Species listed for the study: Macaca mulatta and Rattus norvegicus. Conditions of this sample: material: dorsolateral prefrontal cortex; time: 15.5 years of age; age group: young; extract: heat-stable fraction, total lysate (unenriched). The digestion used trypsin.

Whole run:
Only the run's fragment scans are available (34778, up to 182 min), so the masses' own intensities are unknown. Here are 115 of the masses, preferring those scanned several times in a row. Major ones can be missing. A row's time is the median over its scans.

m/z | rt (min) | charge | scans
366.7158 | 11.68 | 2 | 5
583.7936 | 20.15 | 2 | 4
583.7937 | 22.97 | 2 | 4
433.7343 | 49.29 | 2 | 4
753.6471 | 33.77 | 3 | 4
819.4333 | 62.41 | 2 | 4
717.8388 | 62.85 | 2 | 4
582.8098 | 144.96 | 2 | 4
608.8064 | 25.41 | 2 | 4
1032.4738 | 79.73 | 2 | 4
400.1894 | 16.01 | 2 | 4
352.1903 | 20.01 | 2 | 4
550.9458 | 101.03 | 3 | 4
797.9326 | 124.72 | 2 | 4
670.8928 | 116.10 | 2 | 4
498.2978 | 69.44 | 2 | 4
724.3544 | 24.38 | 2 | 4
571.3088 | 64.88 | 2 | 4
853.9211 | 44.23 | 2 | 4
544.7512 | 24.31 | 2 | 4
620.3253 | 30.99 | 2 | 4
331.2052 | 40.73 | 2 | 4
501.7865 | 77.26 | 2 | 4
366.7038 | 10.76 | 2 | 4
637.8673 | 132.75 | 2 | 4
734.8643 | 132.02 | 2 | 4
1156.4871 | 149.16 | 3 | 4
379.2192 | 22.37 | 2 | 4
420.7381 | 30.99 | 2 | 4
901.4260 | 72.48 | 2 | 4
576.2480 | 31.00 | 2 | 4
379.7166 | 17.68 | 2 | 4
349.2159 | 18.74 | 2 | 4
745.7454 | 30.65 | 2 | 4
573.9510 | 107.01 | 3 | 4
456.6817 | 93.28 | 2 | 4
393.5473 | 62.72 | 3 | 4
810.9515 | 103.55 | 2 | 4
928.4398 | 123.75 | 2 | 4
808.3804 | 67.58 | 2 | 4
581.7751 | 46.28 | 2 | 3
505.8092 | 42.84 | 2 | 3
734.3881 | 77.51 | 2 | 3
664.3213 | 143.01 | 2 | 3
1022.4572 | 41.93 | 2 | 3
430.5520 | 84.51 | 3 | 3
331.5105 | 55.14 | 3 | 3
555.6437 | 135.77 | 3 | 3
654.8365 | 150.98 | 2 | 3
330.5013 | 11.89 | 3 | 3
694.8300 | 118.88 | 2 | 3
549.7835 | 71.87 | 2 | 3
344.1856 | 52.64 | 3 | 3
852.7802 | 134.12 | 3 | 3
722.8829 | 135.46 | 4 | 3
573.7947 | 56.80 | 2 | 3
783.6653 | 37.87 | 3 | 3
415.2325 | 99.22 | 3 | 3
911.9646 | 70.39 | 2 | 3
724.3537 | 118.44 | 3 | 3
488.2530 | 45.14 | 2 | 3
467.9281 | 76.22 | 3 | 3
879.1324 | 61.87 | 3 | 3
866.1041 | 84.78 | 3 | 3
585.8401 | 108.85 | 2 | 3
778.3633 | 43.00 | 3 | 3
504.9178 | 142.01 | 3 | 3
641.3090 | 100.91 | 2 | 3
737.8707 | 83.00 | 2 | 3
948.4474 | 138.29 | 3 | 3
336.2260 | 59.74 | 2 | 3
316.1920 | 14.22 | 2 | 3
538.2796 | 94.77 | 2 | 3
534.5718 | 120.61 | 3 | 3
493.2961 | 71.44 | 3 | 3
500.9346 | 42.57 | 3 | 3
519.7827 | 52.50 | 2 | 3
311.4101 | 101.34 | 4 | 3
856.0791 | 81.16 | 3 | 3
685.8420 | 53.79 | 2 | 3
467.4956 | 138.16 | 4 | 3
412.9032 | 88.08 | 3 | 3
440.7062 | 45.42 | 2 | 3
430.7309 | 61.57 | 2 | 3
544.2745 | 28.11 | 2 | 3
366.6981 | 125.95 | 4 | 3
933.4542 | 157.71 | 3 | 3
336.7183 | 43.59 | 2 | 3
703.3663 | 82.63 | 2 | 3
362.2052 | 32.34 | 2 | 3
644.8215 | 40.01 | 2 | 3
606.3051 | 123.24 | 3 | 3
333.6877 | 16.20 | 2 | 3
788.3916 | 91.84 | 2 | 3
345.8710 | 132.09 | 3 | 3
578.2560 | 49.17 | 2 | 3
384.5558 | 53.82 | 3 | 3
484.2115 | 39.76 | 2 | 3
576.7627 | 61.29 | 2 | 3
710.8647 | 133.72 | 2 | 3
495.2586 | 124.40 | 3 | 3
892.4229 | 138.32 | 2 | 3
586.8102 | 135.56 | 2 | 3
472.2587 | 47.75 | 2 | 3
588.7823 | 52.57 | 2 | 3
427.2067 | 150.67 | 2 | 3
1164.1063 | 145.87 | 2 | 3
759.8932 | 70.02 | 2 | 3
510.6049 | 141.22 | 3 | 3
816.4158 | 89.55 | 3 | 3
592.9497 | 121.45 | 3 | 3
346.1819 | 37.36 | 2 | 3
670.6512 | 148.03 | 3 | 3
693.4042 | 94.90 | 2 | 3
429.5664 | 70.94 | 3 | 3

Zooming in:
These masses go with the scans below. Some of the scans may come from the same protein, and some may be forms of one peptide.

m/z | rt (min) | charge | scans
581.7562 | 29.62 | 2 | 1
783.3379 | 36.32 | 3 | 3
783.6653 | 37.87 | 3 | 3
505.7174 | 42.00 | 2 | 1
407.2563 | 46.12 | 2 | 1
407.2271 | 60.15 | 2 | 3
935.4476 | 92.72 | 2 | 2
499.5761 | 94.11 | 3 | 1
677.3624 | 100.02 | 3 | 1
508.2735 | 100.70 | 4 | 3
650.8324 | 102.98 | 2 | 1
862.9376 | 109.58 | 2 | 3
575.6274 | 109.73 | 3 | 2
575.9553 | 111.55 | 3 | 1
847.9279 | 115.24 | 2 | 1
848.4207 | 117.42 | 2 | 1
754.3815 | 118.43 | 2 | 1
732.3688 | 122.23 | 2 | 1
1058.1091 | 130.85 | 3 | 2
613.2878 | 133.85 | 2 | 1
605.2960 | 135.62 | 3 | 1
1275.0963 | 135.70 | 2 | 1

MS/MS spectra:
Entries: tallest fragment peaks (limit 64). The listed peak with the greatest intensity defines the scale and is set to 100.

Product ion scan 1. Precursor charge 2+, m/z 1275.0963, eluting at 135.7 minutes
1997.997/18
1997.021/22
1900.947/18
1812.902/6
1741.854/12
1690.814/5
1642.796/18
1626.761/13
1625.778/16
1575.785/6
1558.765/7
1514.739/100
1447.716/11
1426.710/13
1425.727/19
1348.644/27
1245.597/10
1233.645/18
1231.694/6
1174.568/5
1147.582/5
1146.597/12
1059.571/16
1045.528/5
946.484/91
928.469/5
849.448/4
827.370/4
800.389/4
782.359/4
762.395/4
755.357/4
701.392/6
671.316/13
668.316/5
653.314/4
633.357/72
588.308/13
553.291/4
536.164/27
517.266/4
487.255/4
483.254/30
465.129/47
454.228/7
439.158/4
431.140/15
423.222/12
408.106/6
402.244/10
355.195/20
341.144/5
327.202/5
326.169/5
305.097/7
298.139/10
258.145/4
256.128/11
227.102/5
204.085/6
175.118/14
Best match: ENSSGSSPLDQVDSSLPSEPIFEK
Match confidence: confident, 99%
Peak labels:
  258.145 y2-H2O+
  326.169 int(PLD)
  423.222 y3+
  454.228 int(PLDQ)
  487.255 int(EPIF)
  633.357 y5+
  762.395 y6+
  928.469 y8-H2O+
  946.484 y8+
  1059.571 y9+
  1146.597 y10+
  1233.645 y11+
  1348.644 y12+
  1447.716 y13+
  1558.765 y14-NH3+
  1575.785 y14+
  1690.814 y15+
  1900.947 y17+

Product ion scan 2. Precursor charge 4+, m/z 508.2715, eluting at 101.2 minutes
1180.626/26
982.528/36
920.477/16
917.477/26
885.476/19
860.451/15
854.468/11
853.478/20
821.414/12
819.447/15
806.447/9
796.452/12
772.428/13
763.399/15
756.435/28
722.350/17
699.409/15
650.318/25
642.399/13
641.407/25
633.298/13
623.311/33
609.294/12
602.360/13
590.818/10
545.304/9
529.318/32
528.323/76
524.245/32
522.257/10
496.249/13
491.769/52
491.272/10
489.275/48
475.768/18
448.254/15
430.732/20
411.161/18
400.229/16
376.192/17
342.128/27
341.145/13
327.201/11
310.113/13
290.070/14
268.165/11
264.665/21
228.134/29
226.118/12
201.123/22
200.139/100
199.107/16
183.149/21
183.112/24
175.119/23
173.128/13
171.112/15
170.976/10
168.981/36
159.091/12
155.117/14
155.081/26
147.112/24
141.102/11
Best match: NLVTGDHIPTPQ[Deamidated]DLPQRK
Match confidence: confident, 99%
Peak labels:
  147.112 y1+
  200.139 a2+
  228.134 b2+
  264.665 y4++
  310.113 int(GDH)
  327.201 b3+
  342.128 int(PQ[Deamidated]D)
  411.161 int(TGDH)
  491.769 y8++
  528.323 y4+
  590.818 y10++
  641.407 y5+
  756.435 y6+
  885.476 y7+
  982.528 y8+
  1180.626 y10+

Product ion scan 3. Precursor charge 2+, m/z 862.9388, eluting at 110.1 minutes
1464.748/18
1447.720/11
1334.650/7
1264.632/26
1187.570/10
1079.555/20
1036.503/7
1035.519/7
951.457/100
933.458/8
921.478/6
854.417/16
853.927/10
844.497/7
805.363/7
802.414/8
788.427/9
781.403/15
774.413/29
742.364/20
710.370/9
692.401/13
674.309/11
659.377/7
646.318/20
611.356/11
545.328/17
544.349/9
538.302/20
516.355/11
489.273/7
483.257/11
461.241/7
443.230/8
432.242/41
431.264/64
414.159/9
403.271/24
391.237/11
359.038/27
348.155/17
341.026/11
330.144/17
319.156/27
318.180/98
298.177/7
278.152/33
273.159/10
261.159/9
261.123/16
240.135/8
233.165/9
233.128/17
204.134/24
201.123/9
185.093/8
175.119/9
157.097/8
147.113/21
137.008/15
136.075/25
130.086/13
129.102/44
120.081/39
Best match: YPSLGQKPGGSDFLMK
Match confidence: confident, 99%
Peak labels:
  120.081 imm. F
  129.102 y1-H2O+
  130.086 y1-NH3+
  136.075 imm. Y
  147.113 y1+
  157.097 int(PS-CO)
  185.093 int(PS)
  201.123 int(SL)
  233.128 a2+
  233.165 int(FL-CO)
  261.123 b2+
  261.159 int(FL)
  278.152 y2+
  298.177 int(PSL)
  330.144 b3-H2O+
  348.155 b3+
  391.237 y3+
  414.159 int(PGGSD)
  443.230 b4-H2O+
  461.241 b4+
  483.257 int(PSLGQ)
  538.302 y4+
  646.318 b6+
  774.413 b7+
  781.403 y15++
  853.927 precursor-H2O++
  951.457 y9+
  1079.555 y10+
  1187.570 b12+
  1264.632 y12+
  1447.720 b14+
  1464.748 y14+

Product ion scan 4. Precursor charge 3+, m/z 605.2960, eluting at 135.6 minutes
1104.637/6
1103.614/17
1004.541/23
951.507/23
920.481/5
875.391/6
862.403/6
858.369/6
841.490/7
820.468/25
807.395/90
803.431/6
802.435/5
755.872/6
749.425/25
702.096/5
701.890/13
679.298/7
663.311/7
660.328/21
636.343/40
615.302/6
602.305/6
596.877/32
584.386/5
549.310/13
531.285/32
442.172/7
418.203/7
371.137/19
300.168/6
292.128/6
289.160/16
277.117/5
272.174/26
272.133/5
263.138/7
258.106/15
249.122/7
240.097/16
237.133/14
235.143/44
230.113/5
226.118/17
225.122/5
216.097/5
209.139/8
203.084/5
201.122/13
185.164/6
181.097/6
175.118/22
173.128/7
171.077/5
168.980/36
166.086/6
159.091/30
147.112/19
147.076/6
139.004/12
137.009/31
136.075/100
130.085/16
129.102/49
Best match: YQESLGNTIFELENR as its M+1 isotope
Match confidence: confident, 98%
Peak labels:
  136.075 imm. Y
  175.118 y1+
  272.133 y2-NH3+
  289.160 y2+
  292.128 b2+
  418.203 y3+
  531.285 y4+
  660.328 y5+
  807.395 y6+
  875.391 b8-H2O+
  920.481 y7+

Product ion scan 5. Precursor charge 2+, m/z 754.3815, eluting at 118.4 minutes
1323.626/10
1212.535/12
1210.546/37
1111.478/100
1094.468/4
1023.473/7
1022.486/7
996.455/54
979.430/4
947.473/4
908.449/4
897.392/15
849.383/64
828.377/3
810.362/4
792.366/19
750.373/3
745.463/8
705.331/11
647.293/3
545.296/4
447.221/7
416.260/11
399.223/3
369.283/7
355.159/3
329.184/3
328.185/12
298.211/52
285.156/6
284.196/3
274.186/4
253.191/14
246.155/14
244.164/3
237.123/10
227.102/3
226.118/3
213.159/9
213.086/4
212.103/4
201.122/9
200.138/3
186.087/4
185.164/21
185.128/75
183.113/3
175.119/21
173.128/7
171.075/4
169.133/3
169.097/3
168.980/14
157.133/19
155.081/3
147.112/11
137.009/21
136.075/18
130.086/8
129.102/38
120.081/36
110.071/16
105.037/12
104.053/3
Best match: LALVDFGSC[Carbamidomethyl]EAVAR
Match confidence: confident, 99%
Peak labels:
  120.081 imm. F
  157.133 a2+
  175.119 y1+
  185.128 b2+
  185.164 int(LV-CO)
  213.159 int(LV)
  246.155 y2+
  284.196 int(ALV)
  298.211 b3+
  328.185 int(LVD)
  399.223 int(ALVD)
  416.260 y4+
  545.296 y5+
  705.331 y6+
  792.366 y7+
  849.383 y8+
  979.430 y9-NH3+
  996.455 y9+
  1111.478 y10+
  1210.546 y11+
  1323.626 y12+

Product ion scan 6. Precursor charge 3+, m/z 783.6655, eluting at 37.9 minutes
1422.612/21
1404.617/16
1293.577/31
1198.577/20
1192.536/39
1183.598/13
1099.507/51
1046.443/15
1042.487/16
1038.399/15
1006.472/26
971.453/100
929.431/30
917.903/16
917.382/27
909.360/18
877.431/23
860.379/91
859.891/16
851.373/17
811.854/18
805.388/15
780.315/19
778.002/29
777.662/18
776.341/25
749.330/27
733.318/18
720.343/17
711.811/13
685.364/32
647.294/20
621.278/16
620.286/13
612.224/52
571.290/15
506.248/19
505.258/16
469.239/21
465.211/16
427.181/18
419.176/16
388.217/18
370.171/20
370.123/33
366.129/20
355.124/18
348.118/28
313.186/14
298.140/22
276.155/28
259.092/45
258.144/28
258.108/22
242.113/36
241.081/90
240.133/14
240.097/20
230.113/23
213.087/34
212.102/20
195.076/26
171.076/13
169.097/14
Best match: QEEENPAEETGEEKQ[Deamidated]DTQEK
Match confidence: possible, 50%
Other candidates: QEEENPAEETGEEKQDTQ[Deamidated]EK - possible, 45%
The doubt is over which residue is modified.
Peak labels, assuming the first:
  169.097 int(PA)
  212.102 int(NP)
  230.113 a2+
  240.097 b2-H2O+
  241.081 b2-NH3+
  258.108 b2+
  258.144 y2-H2O+
  259.092 int(EE)
  276.155 y2+
  298.140 int(PAE)
  370.123 b3-NH3+
  427.181 int(PAEE)
  505.258 y4+
  612.224 b5-H2O+
  620.286 y5+
  647.294 y11++
  711.811 y12++
  749.330 y6+
  776.341 y13++
  777.662 precursor-H2O+++
  778.002 precursor-NH3+++
  780.315 b7-H2O+
  811.854 y14++
  851.373 y15-H2O++
  860.379 y15++
  877.431 y7+
  909.360 b8-H2O+
  1006.472 y8+
  1038.399 b9-H2O+
  1046.443 y18++
  1192.536 y10+
  1293.577 y11+
  1404.617 y12-H2O+
  1422.612 y12+

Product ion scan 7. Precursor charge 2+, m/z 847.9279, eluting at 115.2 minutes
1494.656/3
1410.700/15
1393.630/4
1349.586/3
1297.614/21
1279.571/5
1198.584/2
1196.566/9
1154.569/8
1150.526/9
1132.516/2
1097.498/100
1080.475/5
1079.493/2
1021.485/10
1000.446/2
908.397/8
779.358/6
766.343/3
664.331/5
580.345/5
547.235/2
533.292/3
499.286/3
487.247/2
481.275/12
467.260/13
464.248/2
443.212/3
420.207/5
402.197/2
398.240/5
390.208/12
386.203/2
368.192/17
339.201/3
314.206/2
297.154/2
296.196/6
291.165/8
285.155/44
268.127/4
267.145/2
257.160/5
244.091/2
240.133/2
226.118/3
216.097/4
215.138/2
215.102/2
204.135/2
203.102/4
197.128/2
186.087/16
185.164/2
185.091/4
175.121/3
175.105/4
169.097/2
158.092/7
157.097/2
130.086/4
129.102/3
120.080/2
Best match: NAVITVPAYFNDSQR
Match confidence: confident, 99%
Peak labels:
  120.080 imm. F
  158.092 a2+
  169.097 int(PA)
  175.121 y1+
  186.087 b2+
  197.128 int(VP)
  215.138 int(IT)
  216.097 int(SQ)
  257.160 a3+
  267.145 b3-H2O+
  268.127 b3-NH3+
  285.155 b3+
  296.196 int(VIT-H2O)
  314.206 int(VIT)
  390.208 y3+
  398.240 b4+
  481.275 b5-H2O+
  499.286 b5+
  580.345 b6-H2O+
  766.343 y6+
  1000.446 y8+
  1079.493 y9-H2O+
  1080.475 y9-NH3+
  1097.498 y9+
  1196.566 y10+
  1297.614 y11+
  1410.700 y12+
Probable co-eluting peptide: TTTNEELEDMLESGK, charge 2, m/z 848.88; its peaks: b2+ 203.102, y2+ 204.135, y3+ 291.165, y4+ 420.207, y5+ 533.292, b5+ 547.235, y6+ 664.331, y7+ 779.358, y8+ 908.397, y9+ 1021.485, y10+ 1150.526, y11+ 1279.571, y13+ 1494.656

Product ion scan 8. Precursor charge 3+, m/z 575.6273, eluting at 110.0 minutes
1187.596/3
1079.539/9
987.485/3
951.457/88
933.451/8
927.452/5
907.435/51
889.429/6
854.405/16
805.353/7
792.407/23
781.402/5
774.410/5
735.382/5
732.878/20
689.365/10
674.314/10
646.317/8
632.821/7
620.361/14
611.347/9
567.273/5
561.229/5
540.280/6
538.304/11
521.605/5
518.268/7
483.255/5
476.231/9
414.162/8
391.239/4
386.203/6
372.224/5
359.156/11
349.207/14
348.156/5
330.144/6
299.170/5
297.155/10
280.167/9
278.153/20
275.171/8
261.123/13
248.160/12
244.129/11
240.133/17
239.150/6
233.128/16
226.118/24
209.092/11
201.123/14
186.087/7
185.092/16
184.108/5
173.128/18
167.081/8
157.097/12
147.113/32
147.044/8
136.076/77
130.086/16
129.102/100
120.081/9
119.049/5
The same neutral mass as scan 3, at another charge and at about the same time. Recurring here: that scan's b7+, y1+, y2+, y3+, y4+, y9+, y10+ and y15++.
Best match: YPSLGQKPGGSDFLMK
Match confidence: confident, 99%
Peak labels:
  120.081 imm. F
  129.102 y1-H2O+
  130.086 y1-NH3+
  136.076 imm. Y
  147.113 y1+
  157.097 int(PS-CO)
  167.081 int(PS-H2O)
  173.128 int(SL-CO)
  185.092 int(PS)
  186.087 int(GQ)
  201.123 int(SL)
  233.128 a2+
  261.123 b2+
  278.153 y2+
  299.170 int(LGQ)
  330.144 b3-H2O+
  348.156 b3+
  386.203 int(SLGQ)
  391.239 y3+
  414.162 int(PGGSD)
  476.231 y9++
  483.255 int(PSLGQ)
  538.304 y4+
  540.280 y10++
  561.229 int(PGGSDF)
  611.347 int(PSLGQK)
  632.821 y12++
  646.317 b6+
  689.365 y13++
  732.878 y14++
  774.410 b7+
  781.402 y15++
  854.405 y8+
  933.451 y9-H2O+
  951.457 y9+
  1079.539 y10+

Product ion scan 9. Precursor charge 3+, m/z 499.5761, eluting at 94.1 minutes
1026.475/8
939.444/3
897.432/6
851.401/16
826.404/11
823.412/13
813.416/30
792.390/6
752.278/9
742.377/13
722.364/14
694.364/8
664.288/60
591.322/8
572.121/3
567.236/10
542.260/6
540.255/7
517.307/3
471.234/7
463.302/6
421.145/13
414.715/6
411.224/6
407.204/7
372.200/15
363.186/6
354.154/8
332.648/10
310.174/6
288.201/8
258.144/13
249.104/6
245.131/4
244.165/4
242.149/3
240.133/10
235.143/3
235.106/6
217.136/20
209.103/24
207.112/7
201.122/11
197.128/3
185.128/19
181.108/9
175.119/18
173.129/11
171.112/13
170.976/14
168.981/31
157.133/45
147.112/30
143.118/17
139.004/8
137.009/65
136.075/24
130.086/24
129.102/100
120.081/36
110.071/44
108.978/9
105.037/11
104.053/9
Best match: HAYVSFKPC[Carbamidomethyl]MTR
Match confidence: confident, 99%
Peak labels:
  104.053 imm. M
  110.071 imm. H
  120.081 imm. F
  136.075 imm. Y
  175.119 y1+
  181.108 a2+
  209.103 b2+
  332.648 y5++
  354.154 b3-H2O+
  407.204 y3+
  471.234 b4+
  540.255 b5-H2O+
  567.236 y4+
  664.288 y5+
  792.390 y6+
  939.444 y7+
  1026.475 y8+

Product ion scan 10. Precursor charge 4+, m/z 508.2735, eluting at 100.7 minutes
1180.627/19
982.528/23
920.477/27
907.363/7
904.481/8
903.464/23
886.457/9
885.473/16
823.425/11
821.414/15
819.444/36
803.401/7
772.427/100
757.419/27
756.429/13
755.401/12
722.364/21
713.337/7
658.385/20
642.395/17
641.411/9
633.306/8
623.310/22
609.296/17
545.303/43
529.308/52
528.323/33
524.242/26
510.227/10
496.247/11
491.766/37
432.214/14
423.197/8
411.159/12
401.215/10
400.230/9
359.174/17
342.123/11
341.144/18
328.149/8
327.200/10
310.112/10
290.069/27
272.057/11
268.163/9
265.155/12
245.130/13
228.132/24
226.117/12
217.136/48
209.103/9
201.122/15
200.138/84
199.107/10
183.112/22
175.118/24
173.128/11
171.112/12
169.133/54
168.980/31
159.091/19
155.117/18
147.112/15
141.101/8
The same precursor as scan 2. A modification may sit on another residue here, which would move the fragments between the two sites. Shared peaks include that scan's b2+, b3+, y1+, y7+, y8+, y8++ and y10+.
Best match: NLVTGDHIPTPQDLPQ[Deamidated]RK
Match confidence: probable, 90%
Other candidates: NLVTGDHIPTPQ[Deamidated]DLPQRK - unlikely, 5%
The doubt is over which residue is modified.
Peak labels, assuming the first:
  147.112 y1+
  200.138 a2+
  228.132 b2+
  265.155 y4++
  310.112 int(GDH)
  327.200 b3+
  341.144 int(PQD)
  411.159 int(TGDH)
  423.197 int(GDHI)
  491.766 y8++
  529.308 y4+
  642.395 y5+
  757.419 y6+
  885.473 y7+
  982.528 y8+
  1180.627 y10+

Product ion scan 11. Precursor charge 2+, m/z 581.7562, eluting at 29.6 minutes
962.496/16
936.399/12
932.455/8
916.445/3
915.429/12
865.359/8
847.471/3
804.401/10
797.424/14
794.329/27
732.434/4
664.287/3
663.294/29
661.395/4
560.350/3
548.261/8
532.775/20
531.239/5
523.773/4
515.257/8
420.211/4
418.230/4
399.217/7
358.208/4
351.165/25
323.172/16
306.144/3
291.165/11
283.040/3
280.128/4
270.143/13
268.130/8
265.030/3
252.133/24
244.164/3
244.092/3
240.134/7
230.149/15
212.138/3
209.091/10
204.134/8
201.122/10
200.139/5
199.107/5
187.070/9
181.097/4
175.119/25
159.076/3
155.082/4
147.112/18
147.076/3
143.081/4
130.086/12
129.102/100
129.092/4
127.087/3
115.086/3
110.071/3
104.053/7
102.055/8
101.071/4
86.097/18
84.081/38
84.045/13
Best match: EPAAMDQESGK
Match confidence: confident, 99%
Peak labels:
  84.045 imm. E-H2O
  84.081 imm. K-NH3
  101.071 imm. Q
  102.055 a1+
  104.053 imm. M
  129.102 y1-H2O+
  130.086 y1-NH3+
  147.112 y1+
  199.107 a2+
  204.134 y2+
  209.091 b2-H2O+
  240.134 int(PAA)
  270.143 a3+
  280.128 b3-H2O+
  291.165 y3+
  351.165 b4-H2O+
  420.211 y4+
  531.239 y5-NH3+
  548.261 y5+
  663.294 y6+
  794.329 y7+
  865.359 y8+
  936.399 y9+

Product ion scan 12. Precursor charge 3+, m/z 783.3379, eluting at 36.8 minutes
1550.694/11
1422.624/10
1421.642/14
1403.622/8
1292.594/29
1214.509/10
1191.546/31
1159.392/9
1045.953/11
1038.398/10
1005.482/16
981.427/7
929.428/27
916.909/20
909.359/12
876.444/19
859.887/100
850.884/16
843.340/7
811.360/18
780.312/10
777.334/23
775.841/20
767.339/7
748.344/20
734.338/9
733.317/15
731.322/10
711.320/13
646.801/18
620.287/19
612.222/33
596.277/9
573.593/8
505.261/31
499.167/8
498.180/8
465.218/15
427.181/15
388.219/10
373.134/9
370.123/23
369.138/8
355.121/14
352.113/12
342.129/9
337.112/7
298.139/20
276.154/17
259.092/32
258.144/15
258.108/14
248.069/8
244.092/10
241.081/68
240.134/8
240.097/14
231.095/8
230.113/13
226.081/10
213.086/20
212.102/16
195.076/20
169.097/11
Best match: QEEENPAEETGEEKQDTQEK
Match confidence: confident, 99%
Peak labels:
  169.097 int(PA)
  212.102 int(NP)
  213.086 int(ET-H2O)
  226.081 int(EN-H2O)
  230.113 a2+
  231.095 int(ET)
  240.097 b2-H2O+
  241.081 b2-NH3+
  244.092 int(EN)
  258.108 b2+
  258.144 y2-H2O+
  259.092 int(EE)
  276.154 y2+
  298.139 int(PAE)
  369.138 b3-H2O+
  370.123 b3-NH3+
  373.134 int(EEN)
  427.181 int(PAEE)
  498.180 b4-H2O+
  499.167 b4-NH3+
  505.261 y4+
  596.277 y10++
  612.222 b5-H2O+
  620.287 y5+
  646.801 y11++
  711.320 y12++
  731.322 y6-NH3+
  748.344 y6+
  775.841 y13++
  777.334 precursor-H2O+++
  780.312 b7-H2O+
  811.360 y14++
  850.884 y15-H2O++
  859.887 y15++
  876.444 y7+
  909.359 b8-H2O+
  916.909 y16++
  981.427 y17++
  1005.482 y8+
  1038.398 b9-H2O+
  1045.953 y18++
  1191.546 y10+
  1292.594 y11+
  1403.622 y12-H2O+
  1421.642 y12+

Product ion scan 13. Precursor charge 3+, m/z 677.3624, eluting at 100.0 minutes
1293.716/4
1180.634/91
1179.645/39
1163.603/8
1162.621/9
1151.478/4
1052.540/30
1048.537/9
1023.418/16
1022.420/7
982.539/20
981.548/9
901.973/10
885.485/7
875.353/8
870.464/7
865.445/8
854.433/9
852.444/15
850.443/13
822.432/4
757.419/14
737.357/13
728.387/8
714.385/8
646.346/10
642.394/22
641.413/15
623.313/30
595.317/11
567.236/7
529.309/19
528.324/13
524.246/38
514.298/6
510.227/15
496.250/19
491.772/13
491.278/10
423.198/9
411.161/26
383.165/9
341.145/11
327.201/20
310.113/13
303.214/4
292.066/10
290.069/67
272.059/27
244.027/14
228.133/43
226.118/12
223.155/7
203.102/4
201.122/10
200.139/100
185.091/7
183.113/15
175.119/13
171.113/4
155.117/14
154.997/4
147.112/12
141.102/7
The same neutral mass as scan 10, at another charge. Shared peaks include that scan's y1+, y4+, y5+, y6+, y7+, y8+, y8++ and y10+.
Best match: NLVTGDHIPTPQDLPQ[Deamidated]RK
Match confidence: probable, 90%
Peak labels:
  147.112 y1+
  183.113 int(VT-H2O)
  200.139 a2+
  201.122 int(VT)
  226.118 int(PQ)
  228.133 b2+
  303.214 y2+
  310.113 int(GDH)
  327.201 b3+
  341.145 int(PQD)
  411.161 int(TGDH)
  423.198 int(GDHI)
  491.772 y8++
  529.309 y4+
  642.394 y5+
  737.357 b7+
  757.419 y6+
  850.443 b8+
  852.444 y15++
  885.485 y7+
  901.973 y16++
  982.539 y8+
  1048.537 b10+
  1162.621 y10-H2O+
  1163.603 y10-NH3+
  1180.634 y10+
  1293.716 y11+

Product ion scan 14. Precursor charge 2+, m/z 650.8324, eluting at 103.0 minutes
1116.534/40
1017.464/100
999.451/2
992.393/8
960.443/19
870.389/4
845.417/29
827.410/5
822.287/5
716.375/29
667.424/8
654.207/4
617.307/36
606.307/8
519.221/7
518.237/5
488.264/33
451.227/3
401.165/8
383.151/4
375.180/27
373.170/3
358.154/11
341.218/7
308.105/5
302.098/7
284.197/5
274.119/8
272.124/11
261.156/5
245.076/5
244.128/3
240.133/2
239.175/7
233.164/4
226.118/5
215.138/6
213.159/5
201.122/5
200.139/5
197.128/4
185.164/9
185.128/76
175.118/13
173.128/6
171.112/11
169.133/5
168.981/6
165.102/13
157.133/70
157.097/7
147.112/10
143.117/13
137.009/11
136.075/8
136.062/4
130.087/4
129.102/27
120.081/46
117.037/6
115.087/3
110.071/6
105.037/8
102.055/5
Best match: ALVGDEVELPCR
Match confidence: confident, 99%
Peak labels:
  102.055 imm. E
  129.102 int(VG-CO)
  157.097 int(VG)
  157.133 a2+
  175.118 y1+
  185.128 b2+
  185.164 int(LV-CO)
  213.159 int(LV)
  245.076 int(DE)
  272.124 int(VGD)
  284.197 b3+
  302.098 int(GDE)
  341.218 b4+
  358.154 y3-NH3+
  375.180 y3+
  401.165 int(VGDE)
  488.264 y4+
  606.307 y11-H2O++
  617.307 y5+
  716.375 y6+
  827.410 y7-H2O+
  845.417 y7+
  960.443 y8+
  999.451 y9-H2O+
  1017.464 y9+
  1116.534 y10+

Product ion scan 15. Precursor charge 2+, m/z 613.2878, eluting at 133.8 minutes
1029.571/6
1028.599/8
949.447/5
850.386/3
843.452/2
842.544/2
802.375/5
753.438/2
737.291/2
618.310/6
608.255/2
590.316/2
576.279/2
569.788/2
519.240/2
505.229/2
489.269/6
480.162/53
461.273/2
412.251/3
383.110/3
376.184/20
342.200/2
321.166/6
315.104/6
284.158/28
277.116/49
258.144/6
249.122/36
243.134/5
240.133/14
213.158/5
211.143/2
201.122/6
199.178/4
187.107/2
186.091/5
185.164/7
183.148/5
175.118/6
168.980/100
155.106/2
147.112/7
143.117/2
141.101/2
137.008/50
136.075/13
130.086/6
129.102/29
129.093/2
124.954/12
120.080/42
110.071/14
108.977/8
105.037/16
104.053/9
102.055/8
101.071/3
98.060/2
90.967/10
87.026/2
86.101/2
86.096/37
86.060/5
Best match: no peptide assigned

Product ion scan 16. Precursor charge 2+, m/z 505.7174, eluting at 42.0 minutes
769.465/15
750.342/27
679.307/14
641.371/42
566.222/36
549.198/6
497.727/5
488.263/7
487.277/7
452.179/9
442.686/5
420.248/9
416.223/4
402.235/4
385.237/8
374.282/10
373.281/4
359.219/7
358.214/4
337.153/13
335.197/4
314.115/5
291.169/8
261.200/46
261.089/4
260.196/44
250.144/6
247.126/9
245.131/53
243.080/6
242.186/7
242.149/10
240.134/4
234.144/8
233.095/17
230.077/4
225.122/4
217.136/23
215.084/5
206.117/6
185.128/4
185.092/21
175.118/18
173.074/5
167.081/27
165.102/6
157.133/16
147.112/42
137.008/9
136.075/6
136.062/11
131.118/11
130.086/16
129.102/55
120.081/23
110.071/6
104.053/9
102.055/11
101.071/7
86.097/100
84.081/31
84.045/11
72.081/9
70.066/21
Best match: EMAINDCSK
Match confidence: confident, 99%
Peak labels:
  84.045 imm. E-H2O
  84.081 imm. K-NH3
  86.097 imm. L/I
  102.055 a1+
  104.053 imm. M
  129.102 y1-H2O+
  130.086 y1-NH3+
  147.112 y1+
  233.095 a2+
  234.144 y2+
  243.080 b2-H2O+
  261.089 b2+
  314.115 b3-H2O+
  337.153 y3+
  452.179 y4+
  549.198 y5-NH3+
  566.222 y5+
  679.307 y6+
  750.342 y7+

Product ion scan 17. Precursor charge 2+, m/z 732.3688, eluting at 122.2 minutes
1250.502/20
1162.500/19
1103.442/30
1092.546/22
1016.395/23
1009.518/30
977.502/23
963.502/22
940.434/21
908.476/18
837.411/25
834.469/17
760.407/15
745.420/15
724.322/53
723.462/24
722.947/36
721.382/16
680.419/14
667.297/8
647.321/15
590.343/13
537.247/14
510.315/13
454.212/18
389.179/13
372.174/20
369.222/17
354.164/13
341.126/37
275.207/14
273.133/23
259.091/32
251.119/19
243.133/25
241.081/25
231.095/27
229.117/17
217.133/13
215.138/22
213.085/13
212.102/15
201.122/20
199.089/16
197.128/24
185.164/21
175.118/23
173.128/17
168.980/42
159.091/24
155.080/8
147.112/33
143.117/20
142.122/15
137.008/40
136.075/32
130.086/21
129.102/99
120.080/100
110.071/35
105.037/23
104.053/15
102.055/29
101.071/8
Best match: EELEELMSDIKK
Match confidence: confident, 99%
Peak labels:
  102.055 a1+
  104.053 imm. M
  129.102 y1-H2O+
  130.086 y1-NH3+
  147.112 y1+
  231.095 a2+
  241.081 b2-H2O+
  259.091 b2+
  275.207 y2+
  354.164 b3-H2O+
  372.174 b3+
  590.343 y5+
  721.382 y6+
  834.469 y7+
  963.502 y8+
  1092.546 y9+

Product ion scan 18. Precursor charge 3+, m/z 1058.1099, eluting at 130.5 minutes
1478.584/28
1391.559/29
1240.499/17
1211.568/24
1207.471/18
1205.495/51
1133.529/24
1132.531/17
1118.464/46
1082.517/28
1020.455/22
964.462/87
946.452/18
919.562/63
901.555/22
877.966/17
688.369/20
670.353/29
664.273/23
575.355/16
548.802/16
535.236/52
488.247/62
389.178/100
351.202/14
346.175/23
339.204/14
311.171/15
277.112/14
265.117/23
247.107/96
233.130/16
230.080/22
Best match: not identified

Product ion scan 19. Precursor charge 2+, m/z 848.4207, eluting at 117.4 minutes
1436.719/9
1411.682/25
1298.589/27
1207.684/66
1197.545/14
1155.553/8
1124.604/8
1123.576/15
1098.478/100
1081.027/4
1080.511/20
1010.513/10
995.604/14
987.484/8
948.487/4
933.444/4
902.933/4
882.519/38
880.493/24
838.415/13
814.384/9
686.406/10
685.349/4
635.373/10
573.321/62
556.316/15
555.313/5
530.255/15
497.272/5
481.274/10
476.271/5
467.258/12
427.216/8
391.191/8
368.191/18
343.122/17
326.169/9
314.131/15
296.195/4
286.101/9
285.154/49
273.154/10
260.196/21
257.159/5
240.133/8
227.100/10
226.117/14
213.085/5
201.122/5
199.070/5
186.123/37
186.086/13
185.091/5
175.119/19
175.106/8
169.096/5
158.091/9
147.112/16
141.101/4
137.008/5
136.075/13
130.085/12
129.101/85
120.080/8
Compared with scan 7, the neutral mass is about 0.99 Da heavier. The peaks in common include that scan's b2+, b3+ and y1+. Moved by the same mass: scan 7's y3+ to 391.191, y9+ to 1098.478, y10+ to 1197.545, y11+ to 1298.589, y12+ to 1411.682.
Best match: NAVITVPAYFNDSQ[Deamidated]R
Match confidence: probable, 95%
Peak labels:
  120.080 imm. F
  136.075 imm. Y
  158.091 a2+
  175.119 y1+
  186.086 b2+
  257.159 a3+
  285.154 b3+
  391.191 y3+
  481.274 b5-H2O+
  1098.478 y9+
  1197.545 y10+
  1298.589 y11+
  1411.682 y12+

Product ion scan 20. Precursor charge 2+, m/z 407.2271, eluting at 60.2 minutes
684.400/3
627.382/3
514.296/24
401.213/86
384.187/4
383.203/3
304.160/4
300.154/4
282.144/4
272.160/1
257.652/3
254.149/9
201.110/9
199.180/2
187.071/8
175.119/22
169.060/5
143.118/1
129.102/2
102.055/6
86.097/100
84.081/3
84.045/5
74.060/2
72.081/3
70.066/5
Best match: EGILPER
Match confidence: confident, 99%
Peak labels:
  70.066 imm. P
  84.045 imm. E-H2O
  86.097 imm. L/I
  102.055 a1+
  169.060 b2-H2O+
  175.119 y1+
  187.071 b2+
  257.652 y4++
  272.160 a3+
  282.144 b3-H2O+
  300.154 b3+
  304.160 y2+
  383.203 y3-H2O+
  384.187 y3-NH3+
  401.213 y3+
  514.296 y4+
  627.382 y5+
  684.400 y6+

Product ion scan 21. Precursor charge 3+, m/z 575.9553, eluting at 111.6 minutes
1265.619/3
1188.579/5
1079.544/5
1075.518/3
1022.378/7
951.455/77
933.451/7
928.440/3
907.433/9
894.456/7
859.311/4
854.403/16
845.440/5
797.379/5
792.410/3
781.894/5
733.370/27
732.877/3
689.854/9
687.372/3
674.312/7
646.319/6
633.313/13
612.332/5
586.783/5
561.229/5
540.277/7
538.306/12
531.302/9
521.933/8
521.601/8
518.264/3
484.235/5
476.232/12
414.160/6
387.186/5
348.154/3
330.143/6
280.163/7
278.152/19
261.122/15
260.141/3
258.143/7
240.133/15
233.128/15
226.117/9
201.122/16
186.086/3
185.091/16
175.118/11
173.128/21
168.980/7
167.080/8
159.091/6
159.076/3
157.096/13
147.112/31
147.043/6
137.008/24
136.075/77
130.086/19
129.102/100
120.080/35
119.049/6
Relative to scan 3, this peptide measures about 0.98 Da heavier. Shared peaks include scan 3's b2+, b3+, y1+, y2+, y4+, y9+ and y10+. Shifted by that mass, divided by the ion's charge: scan 3's y12+ to 1265.619, y15++ to 781.894.
Best match: YPSLGQ[Deamidated]KPGGSDFLMK
Match confidence: confident, 98%
Peak labels:
  120.080 imm. F
  129.102 y1-H2O+
  130.086 y1-NH3+
  136.075 imm. Y
  147.112 y1+
  157.096 int(PS-CO)
  167.080 int(PS-H2O)
  173.128 int(SL-CO)
  185.091 int(PS)
  201.122 int(SL)
  233.128 a2+
  258.143 int(Q[Deamidated]K)
  260.141 y2-H2O+
  261.122 b2+
  278.152 y2+
  330.143 b3-H2O+
  348.154 b3+
  387.186 int(SLGQ[Deamidated])
  414.160 int(PGGSD)
  476.232 y9++
  484.235 int(PSLGQ[Deamidated])
  518.264 b5+
  521.601 y15+++
  521.933 y15+++ isotope
  538.306 y4+
  540.277 y10++
  561.229 int(PGGSDF)
  612.332 int(PSLGQ[Deamidated]K)
  633.313 y12++
  689.854 y13++
  733.370 y14++
  781.894 y15++
  797.379 y7+
  854.403 y8+
  933.451 y9-H2O+
  951.455 y9+
  1079.544 y10+
  1265.619 y12+

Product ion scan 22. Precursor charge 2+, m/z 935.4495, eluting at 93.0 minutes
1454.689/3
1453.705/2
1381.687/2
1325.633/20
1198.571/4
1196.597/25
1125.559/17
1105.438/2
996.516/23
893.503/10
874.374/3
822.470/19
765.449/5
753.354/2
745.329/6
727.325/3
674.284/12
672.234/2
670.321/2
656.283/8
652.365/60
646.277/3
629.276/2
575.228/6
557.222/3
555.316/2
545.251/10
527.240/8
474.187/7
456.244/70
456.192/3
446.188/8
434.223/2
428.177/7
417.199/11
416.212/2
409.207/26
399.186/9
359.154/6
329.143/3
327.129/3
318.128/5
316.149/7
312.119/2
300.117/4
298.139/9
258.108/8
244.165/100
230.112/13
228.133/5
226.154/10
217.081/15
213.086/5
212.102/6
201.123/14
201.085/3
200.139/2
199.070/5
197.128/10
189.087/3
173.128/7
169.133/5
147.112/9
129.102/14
Best match: VTDTQEAECAGLPVPDPK
Match confidence: confident, 99%
Peak labels:
  129.102 y1-H2O+
  147.112 y1+
  169.133 int(PV-CO)
  173.128 a2+
  189.087 int(TD-CO)
  197.128 int(PV)
  199.070 int(TD-H2O)
  201.085 int(EA)
  201.123 b2+
  212.102 int(TQ-H2O)
  213.086 int(PD)
  217.081 int(TD)
  226.154 y2-H2O+
  230.112 int(TQ)
  244.165 y2+
  258.108 int(QE)
  298.139 b3-H2O+
  300.117 int(TDT-H2O)
  316.149 b3+
  318.128 int(TDT)
  329.143 int(QEA)
  359.154 int(TQE)
  399.186 b4-H2O+
  409.207 int(PVPD)
  417.199 b4+
  446.188 int(TDTQ)
  456.244 y4+
  527.240 b5-H2O+
  545.251 b5+
  555.316 y5+
  652.365 y6+
  656.283 b6-H2O+
  727.325 b7-H2O+
  745.329 b7+
  765.449 y7+
  822.470 y8+
  874.374 b8+
  893.503 y9+
  996.516 y10+
  1105.438 b11+
  1125.559 y11+
  1196.597 y12+
  1325.633 y13+
  1453.705 y14+

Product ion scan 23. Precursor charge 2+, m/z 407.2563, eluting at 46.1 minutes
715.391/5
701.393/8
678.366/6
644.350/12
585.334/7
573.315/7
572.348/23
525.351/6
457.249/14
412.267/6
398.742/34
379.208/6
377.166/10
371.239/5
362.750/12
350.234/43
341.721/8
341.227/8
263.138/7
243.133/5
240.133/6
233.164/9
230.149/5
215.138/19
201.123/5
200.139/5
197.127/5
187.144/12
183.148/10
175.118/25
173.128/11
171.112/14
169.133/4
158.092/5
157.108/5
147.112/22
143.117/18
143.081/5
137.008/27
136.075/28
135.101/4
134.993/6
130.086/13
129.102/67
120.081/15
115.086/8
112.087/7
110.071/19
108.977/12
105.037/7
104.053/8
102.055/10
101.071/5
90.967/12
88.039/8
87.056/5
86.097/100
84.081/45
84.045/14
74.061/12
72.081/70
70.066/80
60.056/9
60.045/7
Best match: no reliable match

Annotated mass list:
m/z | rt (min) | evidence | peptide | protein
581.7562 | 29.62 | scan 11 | EPAAMDQESGK | PJA2
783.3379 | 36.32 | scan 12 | QEEENPAEETGEEKQDTQEK | ENSA
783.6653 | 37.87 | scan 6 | QEEENPAEETGEEKQ[Deamidated]DTQEK (site uncertain) | ENSA
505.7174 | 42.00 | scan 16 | EMAINDCSK | TTC1
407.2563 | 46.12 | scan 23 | unassigned | -
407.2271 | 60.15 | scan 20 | EGILPER | ENSA
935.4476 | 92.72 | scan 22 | VTDTQEAECAGLPVPDPK | TTC1
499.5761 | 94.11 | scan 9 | HAYVSFKPC[Carbamidomethyl]MTR | PJA2
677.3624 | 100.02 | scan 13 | NLVTGDHIPTPQDLPQ[Deamidated]RK | ENSA
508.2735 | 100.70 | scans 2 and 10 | NLVTGDHIPTPQ[Deamidated]DLPQRK | ENSA
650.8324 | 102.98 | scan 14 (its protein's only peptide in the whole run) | ALVGDEVELPCR | MOG (rests on one peptide)
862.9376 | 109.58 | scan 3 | YPSLGQKPGGSDFLMK | ENSA
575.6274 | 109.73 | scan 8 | YPSLGQKPGGSDFLMK | ENSA
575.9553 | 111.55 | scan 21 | YPSLGQ[Deamidated]KPGGSDFLMK | ENSA
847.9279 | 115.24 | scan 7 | NAVITVPAYFNDSQR | HSPA9 (or a close relative)
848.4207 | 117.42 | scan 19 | NAVITVPAYFNDSQ[Deamidated]R | HSPA9 (or a close relative)
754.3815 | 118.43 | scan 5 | LALVDFGSC[Carbamidomethyl]EAVAR | GATC
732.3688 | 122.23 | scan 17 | EELEELMSDIKK | Stx1a
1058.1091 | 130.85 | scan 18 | unassigned | -
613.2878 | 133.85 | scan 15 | unassigned | -
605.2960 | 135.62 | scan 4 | YQESLGNTIFELENR as its M+1 isotope | PJA2
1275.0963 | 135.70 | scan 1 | ENSSGSSPLDQVDSSLPSEPIFEK | PJA2

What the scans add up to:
- Scans 1, 4, 9 and 11: 4 peptides of RING-type E3 ubiquitin transferase (PJA2, I0FWU1). These scans cover residues 8-18, 40-51, 74-97 and 193-207 of its 708 residues.
- Scans 2, 3, 6, 8, 10, 12, 13, 20 and 21: 4 peptides of Alpha-endosulfine (ENSA, A0A1D5QWW1). These scans cover residues 5-31, 41-56 and 90-107 of its 159 residues.
- Scans 16 and 22: 2 peptides of Tetratricopeptide repeat protein 1 (TTC1, A0A1D5QJN7). These scans cover residues 20-37 and 172-180 of its 302 residues.